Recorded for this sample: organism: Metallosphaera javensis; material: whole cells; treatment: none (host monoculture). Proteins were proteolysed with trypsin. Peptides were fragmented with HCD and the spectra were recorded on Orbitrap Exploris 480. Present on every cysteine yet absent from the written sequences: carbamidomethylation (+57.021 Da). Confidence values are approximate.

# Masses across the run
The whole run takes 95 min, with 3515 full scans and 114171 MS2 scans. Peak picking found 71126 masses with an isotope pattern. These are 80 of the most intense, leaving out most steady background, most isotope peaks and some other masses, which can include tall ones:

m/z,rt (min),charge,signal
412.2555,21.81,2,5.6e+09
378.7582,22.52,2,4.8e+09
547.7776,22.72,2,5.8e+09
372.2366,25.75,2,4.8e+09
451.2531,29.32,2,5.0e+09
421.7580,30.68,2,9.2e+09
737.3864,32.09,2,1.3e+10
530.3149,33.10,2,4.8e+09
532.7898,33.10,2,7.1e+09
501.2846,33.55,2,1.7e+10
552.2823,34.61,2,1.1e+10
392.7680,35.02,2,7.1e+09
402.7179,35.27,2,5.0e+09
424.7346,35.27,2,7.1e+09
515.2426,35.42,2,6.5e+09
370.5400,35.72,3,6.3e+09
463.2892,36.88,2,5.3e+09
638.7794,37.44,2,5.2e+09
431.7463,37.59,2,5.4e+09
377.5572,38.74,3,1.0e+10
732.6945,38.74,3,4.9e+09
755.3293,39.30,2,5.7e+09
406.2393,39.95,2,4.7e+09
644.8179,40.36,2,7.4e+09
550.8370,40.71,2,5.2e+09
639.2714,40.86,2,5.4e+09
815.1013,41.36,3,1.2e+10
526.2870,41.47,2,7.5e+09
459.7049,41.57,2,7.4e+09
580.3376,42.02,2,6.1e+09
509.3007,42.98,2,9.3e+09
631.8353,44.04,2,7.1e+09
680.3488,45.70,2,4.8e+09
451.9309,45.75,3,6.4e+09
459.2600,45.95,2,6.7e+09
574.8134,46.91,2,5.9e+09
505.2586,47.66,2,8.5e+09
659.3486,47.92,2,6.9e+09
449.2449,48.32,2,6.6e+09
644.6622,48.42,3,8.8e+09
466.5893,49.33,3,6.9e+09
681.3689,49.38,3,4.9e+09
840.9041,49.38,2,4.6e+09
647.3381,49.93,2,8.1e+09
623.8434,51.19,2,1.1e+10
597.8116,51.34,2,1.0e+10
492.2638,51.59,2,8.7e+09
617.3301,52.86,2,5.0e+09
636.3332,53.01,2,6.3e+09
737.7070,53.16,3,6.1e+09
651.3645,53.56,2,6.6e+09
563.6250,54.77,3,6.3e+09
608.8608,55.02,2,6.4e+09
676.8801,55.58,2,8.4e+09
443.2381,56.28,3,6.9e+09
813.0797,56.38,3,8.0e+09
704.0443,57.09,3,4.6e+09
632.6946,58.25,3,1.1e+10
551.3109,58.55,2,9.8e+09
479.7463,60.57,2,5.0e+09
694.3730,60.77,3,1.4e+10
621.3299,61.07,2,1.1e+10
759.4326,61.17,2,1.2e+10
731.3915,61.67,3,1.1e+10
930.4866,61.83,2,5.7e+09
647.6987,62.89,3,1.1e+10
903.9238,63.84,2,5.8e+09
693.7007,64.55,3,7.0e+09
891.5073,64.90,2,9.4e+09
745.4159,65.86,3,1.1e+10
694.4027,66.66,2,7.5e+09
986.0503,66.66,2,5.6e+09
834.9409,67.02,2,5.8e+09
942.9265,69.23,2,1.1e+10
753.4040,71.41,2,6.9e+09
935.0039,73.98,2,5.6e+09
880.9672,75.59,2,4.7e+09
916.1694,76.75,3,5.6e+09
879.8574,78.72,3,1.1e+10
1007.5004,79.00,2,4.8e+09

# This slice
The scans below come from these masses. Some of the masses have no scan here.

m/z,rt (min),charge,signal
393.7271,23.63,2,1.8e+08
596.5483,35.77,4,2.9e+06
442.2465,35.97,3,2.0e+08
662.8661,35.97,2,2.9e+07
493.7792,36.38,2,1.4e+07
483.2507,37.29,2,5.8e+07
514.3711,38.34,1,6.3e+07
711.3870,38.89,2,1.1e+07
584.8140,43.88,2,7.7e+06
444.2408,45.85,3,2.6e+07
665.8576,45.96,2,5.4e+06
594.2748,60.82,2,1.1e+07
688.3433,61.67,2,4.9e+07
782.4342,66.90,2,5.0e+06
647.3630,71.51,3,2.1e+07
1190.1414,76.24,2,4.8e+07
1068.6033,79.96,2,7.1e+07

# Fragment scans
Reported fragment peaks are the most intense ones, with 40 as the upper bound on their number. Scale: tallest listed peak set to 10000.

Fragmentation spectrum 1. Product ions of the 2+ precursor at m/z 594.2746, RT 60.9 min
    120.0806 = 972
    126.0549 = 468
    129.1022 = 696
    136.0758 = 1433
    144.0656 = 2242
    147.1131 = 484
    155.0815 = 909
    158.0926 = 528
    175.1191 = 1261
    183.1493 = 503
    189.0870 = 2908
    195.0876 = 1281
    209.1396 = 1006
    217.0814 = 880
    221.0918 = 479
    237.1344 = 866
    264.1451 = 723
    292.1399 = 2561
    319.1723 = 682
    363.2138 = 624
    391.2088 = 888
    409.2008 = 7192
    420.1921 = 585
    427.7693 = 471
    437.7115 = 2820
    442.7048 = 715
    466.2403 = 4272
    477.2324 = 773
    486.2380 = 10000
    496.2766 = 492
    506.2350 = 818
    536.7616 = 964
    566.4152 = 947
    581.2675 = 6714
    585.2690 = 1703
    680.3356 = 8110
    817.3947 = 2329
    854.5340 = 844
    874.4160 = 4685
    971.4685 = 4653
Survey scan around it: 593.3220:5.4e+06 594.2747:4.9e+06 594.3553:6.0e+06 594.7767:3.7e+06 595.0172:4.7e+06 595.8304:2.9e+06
Annotation: [(486.2380, "y9 2+"), (680.3356, "y6"), (409.2008, "y7 2+"), (581.2675, "y5"), (874.4160, "y8"), (971.4685, "y9"), (466.2403, "y4"), (189.0870, "a2"), (437.7115, "y8 2+"), (292.1399, "internal-PGH"), (817.3947, "y7"), (585.2690, "p-H2O 2+"), (195.0876, "internal-GH"), (175.1191, "y1"), (209.1396, "internal-HV-CO"), (120.0806, "Imm-F"), (536.7616, "y10 2+"), (155.0815, "internal-PG"), (391.2088, "internal-PGHV"), (217.0814, "b2"), (237.1344, "internal-HV"), (506.2350, "internal-PGHVD"), (477.2324, "y9-H2O 2+"), (319.1723, "y3"), (158.0926, "y1-NH3")]
Interpretation: DTPGHVDFSGR, probability 99%

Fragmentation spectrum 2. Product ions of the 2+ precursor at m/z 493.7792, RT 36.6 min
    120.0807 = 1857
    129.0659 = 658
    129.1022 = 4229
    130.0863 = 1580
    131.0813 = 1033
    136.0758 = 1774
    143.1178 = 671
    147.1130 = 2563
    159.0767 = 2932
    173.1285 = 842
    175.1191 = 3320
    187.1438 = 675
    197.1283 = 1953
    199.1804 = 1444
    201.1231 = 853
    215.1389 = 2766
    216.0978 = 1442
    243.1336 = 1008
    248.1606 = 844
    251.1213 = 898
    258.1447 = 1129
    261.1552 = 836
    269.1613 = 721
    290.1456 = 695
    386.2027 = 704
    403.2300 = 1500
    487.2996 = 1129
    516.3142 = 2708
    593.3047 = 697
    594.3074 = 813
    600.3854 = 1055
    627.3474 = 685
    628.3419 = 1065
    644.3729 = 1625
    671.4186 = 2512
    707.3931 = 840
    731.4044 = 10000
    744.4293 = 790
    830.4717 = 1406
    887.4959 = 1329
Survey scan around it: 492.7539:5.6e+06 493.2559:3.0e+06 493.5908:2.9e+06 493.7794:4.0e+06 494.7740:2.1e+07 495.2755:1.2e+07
Annotation: [(129.1022, "y1-H2O"), (215.1389, "a2"), (516.3142, "y4"), (147.1130, "y1"), (130.0863, "y1-NH3"), (403.2300, "y3"), (258.1447, "y2-NH3"), (243.1336, "b2"), (744.4293, "y6"), (386.2027, "y3-NH3")]
Interpretation: LELDIQQK, probability 99%
Likely also present: GGTVALLAGAR (2+), giving y1 175.1191, b3 216.0978, y5 487.2996, y6 600.3854, y7 671.4186

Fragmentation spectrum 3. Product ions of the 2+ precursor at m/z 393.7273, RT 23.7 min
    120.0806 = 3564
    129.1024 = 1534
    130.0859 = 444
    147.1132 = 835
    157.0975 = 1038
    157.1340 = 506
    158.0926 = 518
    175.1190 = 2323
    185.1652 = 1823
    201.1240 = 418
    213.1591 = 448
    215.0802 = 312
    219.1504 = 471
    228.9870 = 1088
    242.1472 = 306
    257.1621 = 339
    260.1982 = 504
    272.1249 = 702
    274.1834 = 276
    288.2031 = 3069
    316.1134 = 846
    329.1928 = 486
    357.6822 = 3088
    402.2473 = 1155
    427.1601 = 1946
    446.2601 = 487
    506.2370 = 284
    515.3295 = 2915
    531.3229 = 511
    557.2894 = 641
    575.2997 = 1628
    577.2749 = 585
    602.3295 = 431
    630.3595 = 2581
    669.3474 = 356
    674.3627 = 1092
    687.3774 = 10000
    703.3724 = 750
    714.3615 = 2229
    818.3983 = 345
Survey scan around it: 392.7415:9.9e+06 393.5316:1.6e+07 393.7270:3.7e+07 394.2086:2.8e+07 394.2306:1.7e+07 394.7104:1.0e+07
Annotation: [(687.3774, "y6"), (515.3295, "y4"), (630.3595, "y5"), (175.1190, "y1"), (129.1024, "a2"), (402.2473, "y3"), (157.0975, "b2"), (272.1249, "b3"), (158.0926, "y1-NH3"), (257.1621, "y2-NH3"), (274.1834, "y2")]
Interpretation: VGDIQVR, probability 99%

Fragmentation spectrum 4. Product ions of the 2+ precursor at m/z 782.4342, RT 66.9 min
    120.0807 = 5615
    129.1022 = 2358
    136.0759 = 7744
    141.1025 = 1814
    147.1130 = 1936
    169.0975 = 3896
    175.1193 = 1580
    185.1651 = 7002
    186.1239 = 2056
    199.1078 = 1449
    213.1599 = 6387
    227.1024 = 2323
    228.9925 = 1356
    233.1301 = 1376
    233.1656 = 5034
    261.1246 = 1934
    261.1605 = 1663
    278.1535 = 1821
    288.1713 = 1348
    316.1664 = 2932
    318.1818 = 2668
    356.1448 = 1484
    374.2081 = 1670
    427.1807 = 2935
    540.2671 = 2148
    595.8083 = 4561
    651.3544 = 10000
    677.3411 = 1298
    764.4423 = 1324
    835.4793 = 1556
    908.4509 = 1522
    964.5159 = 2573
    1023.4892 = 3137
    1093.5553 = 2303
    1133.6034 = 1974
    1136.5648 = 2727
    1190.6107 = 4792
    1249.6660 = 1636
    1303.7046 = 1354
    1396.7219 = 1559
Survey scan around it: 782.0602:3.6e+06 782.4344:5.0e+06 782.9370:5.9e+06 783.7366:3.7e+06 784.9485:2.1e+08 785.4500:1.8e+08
Annotation: [(120.0807, "Imm-F"), (233.1656, "a2"), (318.1818, "b3"), (129.1022, "y1-H2O"), (1133.6034, "y11"), (147.1130, "y1"), (261.1605, "b2"), (1303.7046, "y13")]
Interpretation: FIGLSATISDVELAK, probability 90%

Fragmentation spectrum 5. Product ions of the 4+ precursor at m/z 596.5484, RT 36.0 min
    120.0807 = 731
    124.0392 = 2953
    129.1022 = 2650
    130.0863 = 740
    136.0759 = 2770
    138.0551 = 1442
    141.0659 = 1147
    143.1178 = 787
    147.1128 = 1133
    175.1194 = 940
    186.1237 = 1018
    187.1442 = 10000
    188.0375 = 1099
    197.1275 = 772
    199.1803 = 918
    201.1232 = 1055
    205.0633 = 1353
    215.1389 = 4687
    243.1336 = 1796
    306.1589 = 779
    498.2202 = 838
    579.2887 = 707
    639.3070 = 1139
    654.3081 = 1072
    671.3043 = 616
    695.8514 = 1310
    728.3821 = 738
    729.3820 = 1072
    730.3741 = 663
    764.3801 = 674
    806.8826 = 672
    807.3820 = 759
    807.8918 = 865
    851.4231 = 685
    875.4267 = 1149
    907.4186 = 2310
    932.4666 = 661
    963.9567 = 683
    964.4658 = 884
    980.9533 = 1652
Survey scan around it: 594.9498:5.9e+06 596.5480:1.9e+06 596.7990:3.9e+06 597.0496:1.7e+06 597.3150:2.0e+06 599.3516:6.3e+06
Annotation: [(187.1442, "a2"), (215.1389, "b2"), (129.1022, "y1-H2O"), (907.4186, "y16 2+"), (639.3070, "y11-CH4SO 2+"), (147.1128, "y1"), (201.1232, "y2-NH3"), (964.4658, "y17 2+ M+1"), (197.1275, "b2-H2O"), (807.3820, "y14 2+ M+1"), (130.0863, "y1-NH3"), (963.9567, "y17 2+"), (806.8826, "y14 2+"), (671.3043, "y11 2+")]
Interpretation: TIELISNGTIK[Methyl]EDM[Oxidation]DSKEMAK, probability 10%; or TIELISNGTIKEDM[Oxidation]DSK[Methyl]EMAK, probability 10%; or TIELISNGTIKED[Methyl]M[Oxidation]DSKEMAK, probability 5%; or TIELISNGTIKEDM[Oxidation]D[Methyl]SKEMAK, probability 5%
The site of the modification is ambiguous.

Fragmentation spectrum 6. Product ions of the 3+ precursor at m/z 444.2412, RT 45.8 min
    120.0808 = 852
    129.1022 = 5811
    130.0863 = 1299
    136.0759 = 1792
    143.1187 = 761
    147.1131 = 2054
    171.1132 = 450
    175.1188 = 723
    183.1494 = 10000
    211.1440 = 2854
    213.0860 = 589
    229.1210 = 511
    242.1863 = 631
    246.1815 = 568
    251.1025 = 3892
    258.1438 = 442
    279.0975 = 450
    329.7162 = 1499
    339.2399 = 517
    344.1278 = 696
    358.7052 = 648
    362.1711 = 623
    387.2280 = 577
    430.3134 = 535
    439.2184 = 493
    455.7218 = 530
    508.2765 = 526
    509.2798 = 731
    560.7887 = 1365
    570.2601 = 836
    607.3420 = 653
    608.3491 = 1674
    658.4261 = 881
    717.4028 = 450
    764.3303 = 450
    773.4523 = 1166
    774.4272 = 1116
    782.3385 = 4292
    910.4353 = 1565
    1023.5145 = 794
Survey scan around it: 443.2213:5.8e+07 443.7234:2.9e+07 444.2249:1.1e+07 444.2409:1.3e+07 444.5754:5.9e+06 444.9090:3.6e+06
Annotation: [(183.1494, "a2"), (129.1022, "y1-H2O"), (782.3385, "y6"), (211.1440, "b2"), (147.1131, "y1"), (136.0759, "Imm-Y"), (910.4353, "y7"), (560.7887, "y9 2+"), (130.0863, "y1-NH3"), (570.2601, "y4"), (1023.5145, "y8"), (344.1278, "internal-PDM"), (242.1863, "internal-LK"), (213.0860, "internal-PD"), (455.7218, "y7 2+"), (339.2399, "internal-PLK"), (439.2184, "y3"), (764.3303, "y6-H2O"), (258.1438, "y2-H2O")]
Interpretation: PLPLKPDMYEK, probability 99%

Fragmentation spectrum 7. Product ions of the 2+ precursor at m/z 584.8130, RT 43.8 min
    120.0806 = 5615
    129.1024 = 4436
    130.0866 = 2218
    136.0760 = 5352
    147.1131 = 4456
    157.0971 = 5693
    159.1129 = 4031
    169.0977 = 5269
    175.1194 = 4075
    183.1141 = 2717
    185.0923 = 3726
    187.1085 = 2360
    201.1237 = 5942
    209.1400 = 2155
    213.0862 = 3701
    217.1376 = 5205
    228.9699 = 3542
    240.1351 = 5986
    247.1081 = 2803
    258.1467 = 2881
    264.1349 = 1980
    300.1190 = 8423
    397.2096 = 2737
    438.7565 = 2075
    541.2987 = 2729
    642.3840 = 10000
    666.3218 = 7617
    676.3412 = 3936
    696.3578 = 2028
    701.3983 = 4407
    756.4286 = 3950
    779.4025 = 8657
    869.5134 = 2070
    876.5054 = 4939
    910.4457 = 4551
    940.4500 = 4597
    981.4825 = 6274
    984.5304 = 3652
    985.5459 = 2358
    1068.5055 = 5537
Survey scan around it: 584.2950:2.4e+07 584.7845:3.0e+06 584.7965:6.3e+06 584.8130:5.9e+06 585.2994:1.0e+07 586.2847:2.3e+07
Annotation: [(642.3840, "y6"), (300.1190, "b3"), (157.0971, "a2"), (147.1131, "y1"), (129.1024, "y1-H2O"), (756.4286, "y7"), (185.0923, "b2"), (984.5304, "y9"), (397.2096, "internal-PGEL"), (541.2987, "y10 2+"), (130.0866, "y1-NH3"), (869.5134, "y8")]
Interpretation: SPDLNPGELVK, probability 99%

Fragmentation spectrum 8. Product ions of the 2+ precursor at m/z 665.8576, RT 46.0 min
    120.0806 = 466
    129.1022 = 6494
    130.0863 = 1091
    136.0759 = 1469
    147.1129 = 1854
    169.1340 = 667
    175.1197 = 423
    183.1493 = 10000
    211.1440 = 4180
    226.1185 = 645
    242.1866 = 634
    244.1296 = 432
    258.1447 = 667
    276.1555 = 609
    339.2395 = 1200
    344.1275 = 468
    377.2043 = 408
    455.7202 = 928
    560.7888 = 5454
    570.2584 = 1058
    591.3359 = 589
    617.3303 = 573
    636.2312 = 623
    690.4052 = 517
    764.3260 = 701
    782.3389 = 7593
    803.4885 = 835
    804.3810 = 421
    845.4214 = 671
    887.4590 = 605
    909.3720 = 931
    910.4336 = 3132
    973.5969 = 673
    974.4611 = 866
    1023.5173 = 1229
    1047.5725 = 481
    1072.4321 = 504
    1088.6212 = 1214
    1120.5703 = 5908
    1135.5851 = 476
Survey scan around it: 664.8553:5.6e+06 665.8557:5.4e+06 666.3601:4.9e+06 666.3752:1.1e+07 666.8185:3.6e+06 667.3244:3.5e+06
The same neutral mass as scan 6, in a different charge state and at about the same time. Recurring here: scan 6's b2, y1, y4, y6, y7, y7 2+, y8 and y9 2+.
Annotation: [(183.1493, "a2"), (782.3389, "y6"), (129.1022, "y1-H2O"), (1120.5703, "y9"), (560.7888, "y9 2+"), (211.1440, "b2"), (910.4336, "y7"), (147.1129, "y1"), (136.0759, "Imm-Y"), (1023.5173, "y8"), (339.2395, "internal-PLK"), (130.0863, "y1-NH3"), (570.2584, "y4"), (455.7202, "y7 2+"), (764.3260, "y6-H2O"), (258.1447, "y2-H2O"), (242.1866, "internal-LK"), (636.2312, "internal-PDMYE"), (276.1555, "y2"), (617.3303, "y10 2+"), (344.1275, "internal-PDM")]
Interpretation: PLPLKPDMYEK, probability 99%

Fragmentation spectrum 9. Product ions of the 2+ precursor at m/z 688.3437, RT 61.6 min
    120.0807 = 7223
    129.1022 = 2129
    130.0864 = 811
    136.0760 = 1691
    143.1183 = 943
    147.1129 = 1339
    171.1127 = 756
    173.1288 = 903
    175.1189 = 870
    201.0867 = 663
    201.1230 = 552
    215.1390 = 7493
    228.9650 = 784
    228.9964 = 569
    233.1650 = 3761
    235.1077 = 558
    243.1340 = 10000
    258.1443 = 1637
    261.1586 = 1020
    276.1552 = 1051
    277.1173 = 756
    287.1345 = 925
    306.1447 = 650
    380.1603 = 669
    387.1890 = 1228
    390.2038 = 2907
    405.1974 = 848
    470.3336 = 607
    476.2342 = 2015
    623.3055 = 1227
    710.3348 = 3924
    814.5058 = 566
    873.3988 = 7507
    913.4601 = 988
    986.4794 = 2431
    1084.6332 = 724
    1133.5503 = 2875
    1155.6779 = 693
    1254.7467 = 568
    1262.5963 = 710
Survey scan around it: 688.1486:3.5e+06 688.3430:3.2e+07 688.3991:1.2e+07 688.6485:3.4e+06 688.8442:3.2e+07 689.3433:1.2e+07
Annotation: [(243.1340, "b2"), (873.3988, "y7"), (215.1390, "a2"), (120.0807, "Imm-F"), (710.3348, "y6"), (233.1650, "internal-FI-CO"), (390.2038, "b3"), (1133.5503, "y9"), (986.4794, "y8"), (129.1022, "y1-H2O"), (476.2342, "y4"), (136.0760, "Imm-Y"), (258.1443, "y2-H2O"), (147.1129, "y1"), (387.1890, "y3-H2O"), (623.3055, "y5"), (276.1552, "y2"), (261.1586, "internal-FI"), (405.1974, "y3"), (130.0864, "y1-NH3"), (277.1173, "internal-EF"), (1262.5963, "y10"), (201.0867, "internal-AE"), (306.1447, "internal-SFA"), (235.1077, "internal-SF")]
Interpretation: LEFIYSFAEEK, probability 99%

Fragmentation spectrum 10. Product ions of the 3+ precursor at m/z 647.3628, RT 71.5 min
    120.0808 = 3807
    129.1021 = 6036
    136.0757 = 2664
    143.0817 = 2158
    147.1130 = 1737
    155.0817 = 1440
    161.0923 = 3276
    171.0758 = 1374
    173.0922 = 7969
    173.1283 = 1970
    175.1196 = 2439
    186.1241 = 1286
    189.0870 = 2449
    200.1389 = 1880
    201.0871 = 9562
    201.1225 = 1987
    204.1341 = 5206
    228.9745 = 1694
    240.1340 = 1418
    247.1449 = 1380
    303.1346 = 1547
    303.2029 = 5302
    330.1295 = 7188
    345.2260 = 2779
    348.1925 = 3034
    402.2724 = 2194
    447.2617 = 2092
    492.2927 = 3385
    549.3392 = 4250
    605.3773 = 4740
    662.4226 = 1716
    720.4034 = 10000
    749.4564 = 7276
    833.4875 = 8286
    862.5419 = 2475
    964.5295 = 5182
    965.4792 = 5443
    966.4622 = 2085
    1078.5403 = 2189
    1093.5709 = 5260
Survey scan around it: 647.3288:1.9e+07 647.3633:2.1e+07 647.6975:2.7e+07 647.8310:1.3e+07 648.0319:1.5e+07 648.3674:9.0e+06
Annotation: [(749.4564, "y7"), (129.1021, "y1-H2O"), (303.2029, "y3"), (204.1341, "y2"), (549.3392, "y5"), (120.0808, "Imm-F"), (161.0923, "a2"), (348.1925, "internal-SIF"), (136.0757, "Imm-Y"), (862.5419, "y8"), (189.0870, "b2"), (402.2724, "y4"), (1078.5403, "b9"), (447.2617, "internal-SIFV"), (147.1130, "y1"), (662.4226, "y6"), (303.1346, "b3"), (171.0758, "b2-H2O"), (186.1241, "y2-H2O")]
Interpretation: STNLYEKELISIFVVGK, probability 99%

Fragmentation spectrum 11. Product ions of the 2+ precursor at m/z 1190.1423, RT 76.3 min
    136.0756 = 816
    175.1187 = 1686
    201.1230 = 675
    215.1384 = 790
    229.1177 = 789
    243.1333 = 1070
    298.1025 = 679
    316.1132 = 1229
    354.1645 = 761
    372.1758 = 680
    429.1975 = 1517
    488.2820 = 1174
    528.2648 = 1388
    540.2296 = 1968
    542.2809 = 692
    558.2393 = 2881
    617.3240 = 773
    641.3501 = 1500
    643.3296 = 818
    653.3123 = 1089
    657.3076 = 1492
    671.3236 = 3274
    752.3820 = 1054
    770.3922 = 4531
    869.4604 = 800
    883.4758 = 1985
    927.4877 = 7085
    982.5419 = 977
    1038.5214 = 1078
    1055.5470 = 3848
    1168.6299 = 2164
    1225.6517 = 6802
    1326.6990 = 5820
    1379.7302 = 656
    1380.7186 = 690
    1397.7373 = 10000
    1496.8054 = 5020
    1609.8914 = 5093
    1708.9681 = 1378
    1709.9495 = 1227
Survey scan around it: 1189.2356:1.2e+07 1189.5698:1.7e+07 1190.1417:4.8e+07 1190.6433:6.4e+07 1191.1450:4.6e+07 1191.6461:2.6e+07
Annotation: [(1397.7373, "y13"), (927.4877, "y8"), (1225.6517, "y11"), (1326.6990, "y12"), (1609.8914, "y15"), (1496.8054, "y14"), (770.3922, "b7"), (1055.5470, "y9"), (671.3236, "b6"), (558.2393, "b5"), (1168.6299, "y10"), (883.4758, "b8"), (540.2296, "b5-H2O"), (175.1187, "y1"), (429.1975, "internal-IEAD"), (1708.9681, "y16"), (316.1132, "internal-EAD"), (488.2820, "y4"), (653.3123, "b6-H2O"), (1038.5214, "y9-NH3"), (243.1333, "b2"), (752.3820, "b7-H2O"), (982.5419, "b9"), (643.3296, "a6"), (215.1384, "a2"), (229.1177, "internal-DL"), (617.3240, "y5"), (354.1645, "b3-H2O"), (1380.7186, "y13-NH3"), (372.1758, "b3"), (298.1025, "internal-EAD-H2O"), (201.1230, "internal-DL-CO"), (1379.7302, "y13-H2O")]
Interpretation: EIEADLVLVATGIQPNVELAER, probability 99%

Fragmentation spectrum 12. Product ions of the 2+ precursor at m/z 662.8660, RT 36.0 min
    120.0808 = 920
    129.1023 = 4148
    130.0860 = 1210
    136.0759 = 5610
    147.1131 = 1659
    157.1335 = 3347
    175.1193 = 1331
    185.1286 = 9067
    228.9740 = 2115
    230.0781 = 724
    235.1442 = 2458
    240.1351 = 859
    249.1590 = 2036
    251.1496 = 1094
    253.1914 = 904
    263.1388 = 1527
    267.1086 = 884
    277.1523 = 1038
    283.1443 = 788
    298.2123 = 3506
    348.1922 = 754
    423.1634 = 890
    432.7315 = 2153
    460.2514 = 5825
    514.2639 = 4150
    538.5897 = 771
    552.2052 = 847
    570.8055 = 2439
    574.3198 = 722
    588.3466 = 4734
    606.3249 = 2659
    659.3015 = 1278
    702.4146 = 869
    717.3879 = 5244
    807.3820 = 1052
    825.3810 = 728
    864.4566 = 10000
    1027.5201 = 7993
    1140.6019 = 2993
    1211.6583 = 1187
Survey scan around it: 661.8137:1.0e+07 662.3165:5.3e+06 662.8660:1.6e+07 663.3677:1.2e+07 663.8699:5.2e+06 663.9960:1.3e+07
Annotation: [(864.4566, "y7"), (185.1286, "b2"), (1027.5201, "y8"), (460.2514, "y4"), (136.0759, "Imm-Y"), (717.3879, "y6"), (588.3466, "y5"), (514.2639, "y8 2+"), (298.2123, "b3"), (157.1335, "a2"), (1140.6019, "y9"), (606.3249, "y10 2+"), (570.8055, "y9 2+"), (432.7315, "y7 2+"), (249.1590, "internal-LY-CO"), (175.1193, "y1"), (277.1523, "internal-LY"), (120.0808, "Imm-F"), (348.1922, "internal-ALY")]
Interpretation: IALYFEKPSTR, probability 99%

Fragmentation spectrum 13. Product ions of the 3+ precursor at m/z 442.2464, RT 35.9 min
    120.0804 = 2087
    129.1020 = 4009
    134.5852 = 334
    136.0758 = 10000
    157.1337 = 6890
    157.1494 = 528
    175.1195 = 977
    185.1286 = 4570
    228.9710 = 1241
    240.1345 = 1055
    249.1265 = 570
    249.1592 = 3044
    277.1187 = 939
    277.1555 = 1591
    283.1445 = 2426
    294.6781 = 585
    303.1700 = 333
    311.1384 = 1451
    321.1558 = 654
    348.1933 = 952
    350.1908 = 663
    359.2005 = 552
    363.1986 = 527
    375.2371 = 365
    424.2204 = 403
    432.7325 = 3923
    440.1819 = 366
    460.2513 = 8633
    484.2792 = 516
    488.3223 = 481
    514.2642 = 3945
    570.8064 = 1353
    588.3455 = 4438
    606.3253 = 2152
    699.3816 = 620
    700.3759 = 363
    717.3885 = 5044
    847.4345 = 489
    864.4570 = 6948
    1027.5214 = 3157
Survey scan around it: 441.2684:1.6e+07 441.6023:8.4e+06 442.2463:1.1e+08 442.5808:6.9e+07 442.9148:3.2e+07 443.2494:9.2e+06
Same neutral mass as scan 12, in a different charge state and at about the same time. Shared peaks include that scan's y5, y6, y7, y7 2+, y8, y8 2+, y9 2+ and y10 2+.
Annotation: [(136.0758, "Imm-Y"), (460.2513, "y4"), (864.4570, "y7"), (157.1337, "a2"), (717.3885, "y6"), (185.1286, "b2"), (588.3455, "y5"), (514.2642, "y8 2+"), (432.7325, "y7 2+"), (1027.5214, "y8"), (249.1592, "internal-LY-CO"), (283.1445, "internal-YF-CO"), (606.3253, "y10 2+"), (120.0804, "Imm-F"), (277.1555, "internal-LY"), (311.1384, "internal-YF"), (570.8064, "y9 2+"), (175.1195, "y1"), (348.1933, "internal-ALY"), (277.1187, "internal-FE"), (350.1908, "y6-H2O 2+"), (699.3816, "y6-H2O"), (294.6781, "y5 2+"), (359.2005, "y6 2+"), (363.1986, "y3"), (847.4345, "y7-NH3"), (424.2204, "y7-NH3 2+"), (440.1819, "internal-YFE")]
Interpretation: IALYFEKPSTR, probability 99%

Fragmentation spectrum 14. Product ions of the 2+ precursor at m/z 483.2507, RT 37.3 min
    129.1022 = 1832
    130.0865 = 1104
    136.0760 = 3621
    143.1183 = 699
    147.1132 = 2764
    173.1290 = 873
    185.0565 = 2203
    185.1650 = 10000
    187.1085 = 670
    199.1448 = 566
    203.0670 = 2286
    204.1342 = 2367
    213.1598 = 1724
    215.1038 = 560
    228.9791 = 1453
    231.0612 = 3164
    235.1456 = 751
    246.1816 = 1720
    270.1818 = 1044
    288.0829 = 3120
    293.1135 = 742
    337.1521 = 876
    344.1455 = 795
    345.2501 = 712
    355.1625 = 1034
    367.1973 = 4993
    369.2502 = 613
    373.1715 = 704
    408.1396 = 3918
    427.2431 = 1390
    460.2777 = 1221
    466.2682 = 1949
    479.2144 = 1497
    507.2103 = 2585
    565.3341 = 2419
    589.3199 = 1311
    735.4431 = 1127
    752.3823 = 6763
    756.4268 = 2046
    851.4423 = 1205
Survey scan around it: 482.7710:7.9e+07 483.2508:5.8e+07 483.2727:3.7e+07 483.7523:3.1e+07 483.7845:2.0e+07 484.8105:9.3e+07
Annotation: [(367.1973, "y3"), (136.0760, "Imm-Y"), (231.0612, "b2"), (288.0829, "b3"), (147.1132, "y1"), (565.3341, "y5"), (204.1342, "y2"), (203.0670, "a2"), (466.2682, "y4"), (129.1022, "y1-H2O"), (735.4431, "y7"), (130.0865, "y1-NH3"), (270.1818, "internal-GLV"), (187.1085, "y2-NH3"), (369.2502, "internal-GLVV")]
Interpretation: DDGLVVYGK, probability 99%

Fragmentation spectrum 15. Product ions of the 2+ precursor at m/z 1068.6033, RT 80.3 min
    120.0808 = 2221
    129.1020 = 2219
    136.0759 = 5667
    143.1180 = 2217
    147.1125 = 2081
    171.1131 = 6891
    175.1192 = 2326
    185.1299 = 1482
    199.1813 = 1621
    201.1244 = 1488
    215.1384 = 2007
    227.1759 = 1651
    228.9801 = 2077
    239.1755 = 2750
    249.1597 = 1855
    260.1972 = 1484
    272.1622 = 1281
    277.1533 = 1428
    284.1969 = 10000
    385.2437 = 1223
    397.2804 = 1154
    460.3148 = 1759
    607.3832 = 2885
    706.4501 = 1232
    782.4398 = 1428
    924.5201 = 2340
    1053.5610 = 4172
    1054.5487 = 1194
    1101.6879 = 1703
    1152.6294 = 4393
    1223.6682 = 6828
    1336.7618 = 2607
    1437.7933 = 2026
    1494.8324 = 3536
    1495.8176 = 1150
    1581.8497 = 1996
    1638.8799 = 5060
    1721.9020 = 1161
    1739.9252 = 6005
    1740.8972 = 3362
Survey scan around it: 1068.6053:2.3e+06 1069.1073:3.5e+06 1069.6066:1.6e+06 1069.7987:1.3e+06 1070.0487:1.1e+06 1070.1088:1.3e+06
Annotation: no assignments
Interpretation: unassigned

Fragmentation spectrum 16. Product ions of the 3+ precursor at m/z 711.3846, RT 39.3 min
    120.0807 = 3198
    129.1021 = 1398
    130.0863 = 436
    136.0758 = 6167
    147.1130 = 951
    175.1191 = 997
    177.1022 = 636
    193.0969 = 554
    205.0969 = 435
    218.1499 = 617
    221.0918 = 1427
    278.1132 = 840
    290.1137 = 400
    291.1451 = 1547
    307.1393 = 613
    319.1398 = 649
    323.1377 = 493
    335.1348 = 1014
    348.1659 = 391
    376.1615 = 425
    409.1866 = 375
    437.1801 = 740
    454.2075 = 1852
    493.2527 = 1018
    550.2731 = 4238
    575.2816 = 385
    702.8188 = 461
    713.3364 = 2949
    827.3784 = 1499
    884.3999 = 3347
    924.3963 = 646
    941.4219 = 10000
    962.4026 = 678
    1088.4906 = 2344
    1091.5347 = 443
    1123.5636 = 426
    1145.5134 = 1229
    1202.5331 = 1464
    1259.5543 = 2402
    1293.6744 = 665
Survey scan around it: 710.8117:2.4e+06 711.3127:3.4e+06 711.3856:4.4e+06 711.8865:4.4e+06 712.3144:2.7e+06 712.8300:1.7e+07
Annotation: no assignments
Interpretation: unidentified

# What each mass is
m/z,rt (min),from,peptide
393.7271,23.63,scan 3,VGDIQVR
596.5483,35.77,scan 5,TIELISNGTIK[Methyl]EDM[Oxidation]DSKEMAK (only a guess)
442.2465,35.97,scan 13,IALYFEKPSTR
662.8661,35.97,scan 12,IALYFEKPSTR
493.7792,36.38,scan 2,LELDIQQK
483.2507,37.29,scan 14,DDGLVVYGK
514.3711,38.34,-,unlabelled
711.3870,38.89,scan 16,unlabelled
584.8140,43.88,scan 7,SPDLNPGELVK
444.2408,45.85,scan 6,PLPLKPDMYEK
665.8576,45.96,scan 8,PLPLKPDMYEK
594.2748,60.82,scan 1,DTPGHVDFSGR
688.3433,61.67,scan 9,LEFIYSFAEEK
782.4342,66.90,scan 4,FIGLSATISDVELAK
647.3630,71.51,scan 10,STNLYEKELISIFVVGK
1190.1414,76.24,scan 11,EIEADLVLVATGIQPNVELAER
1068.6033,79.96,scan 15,unlabelled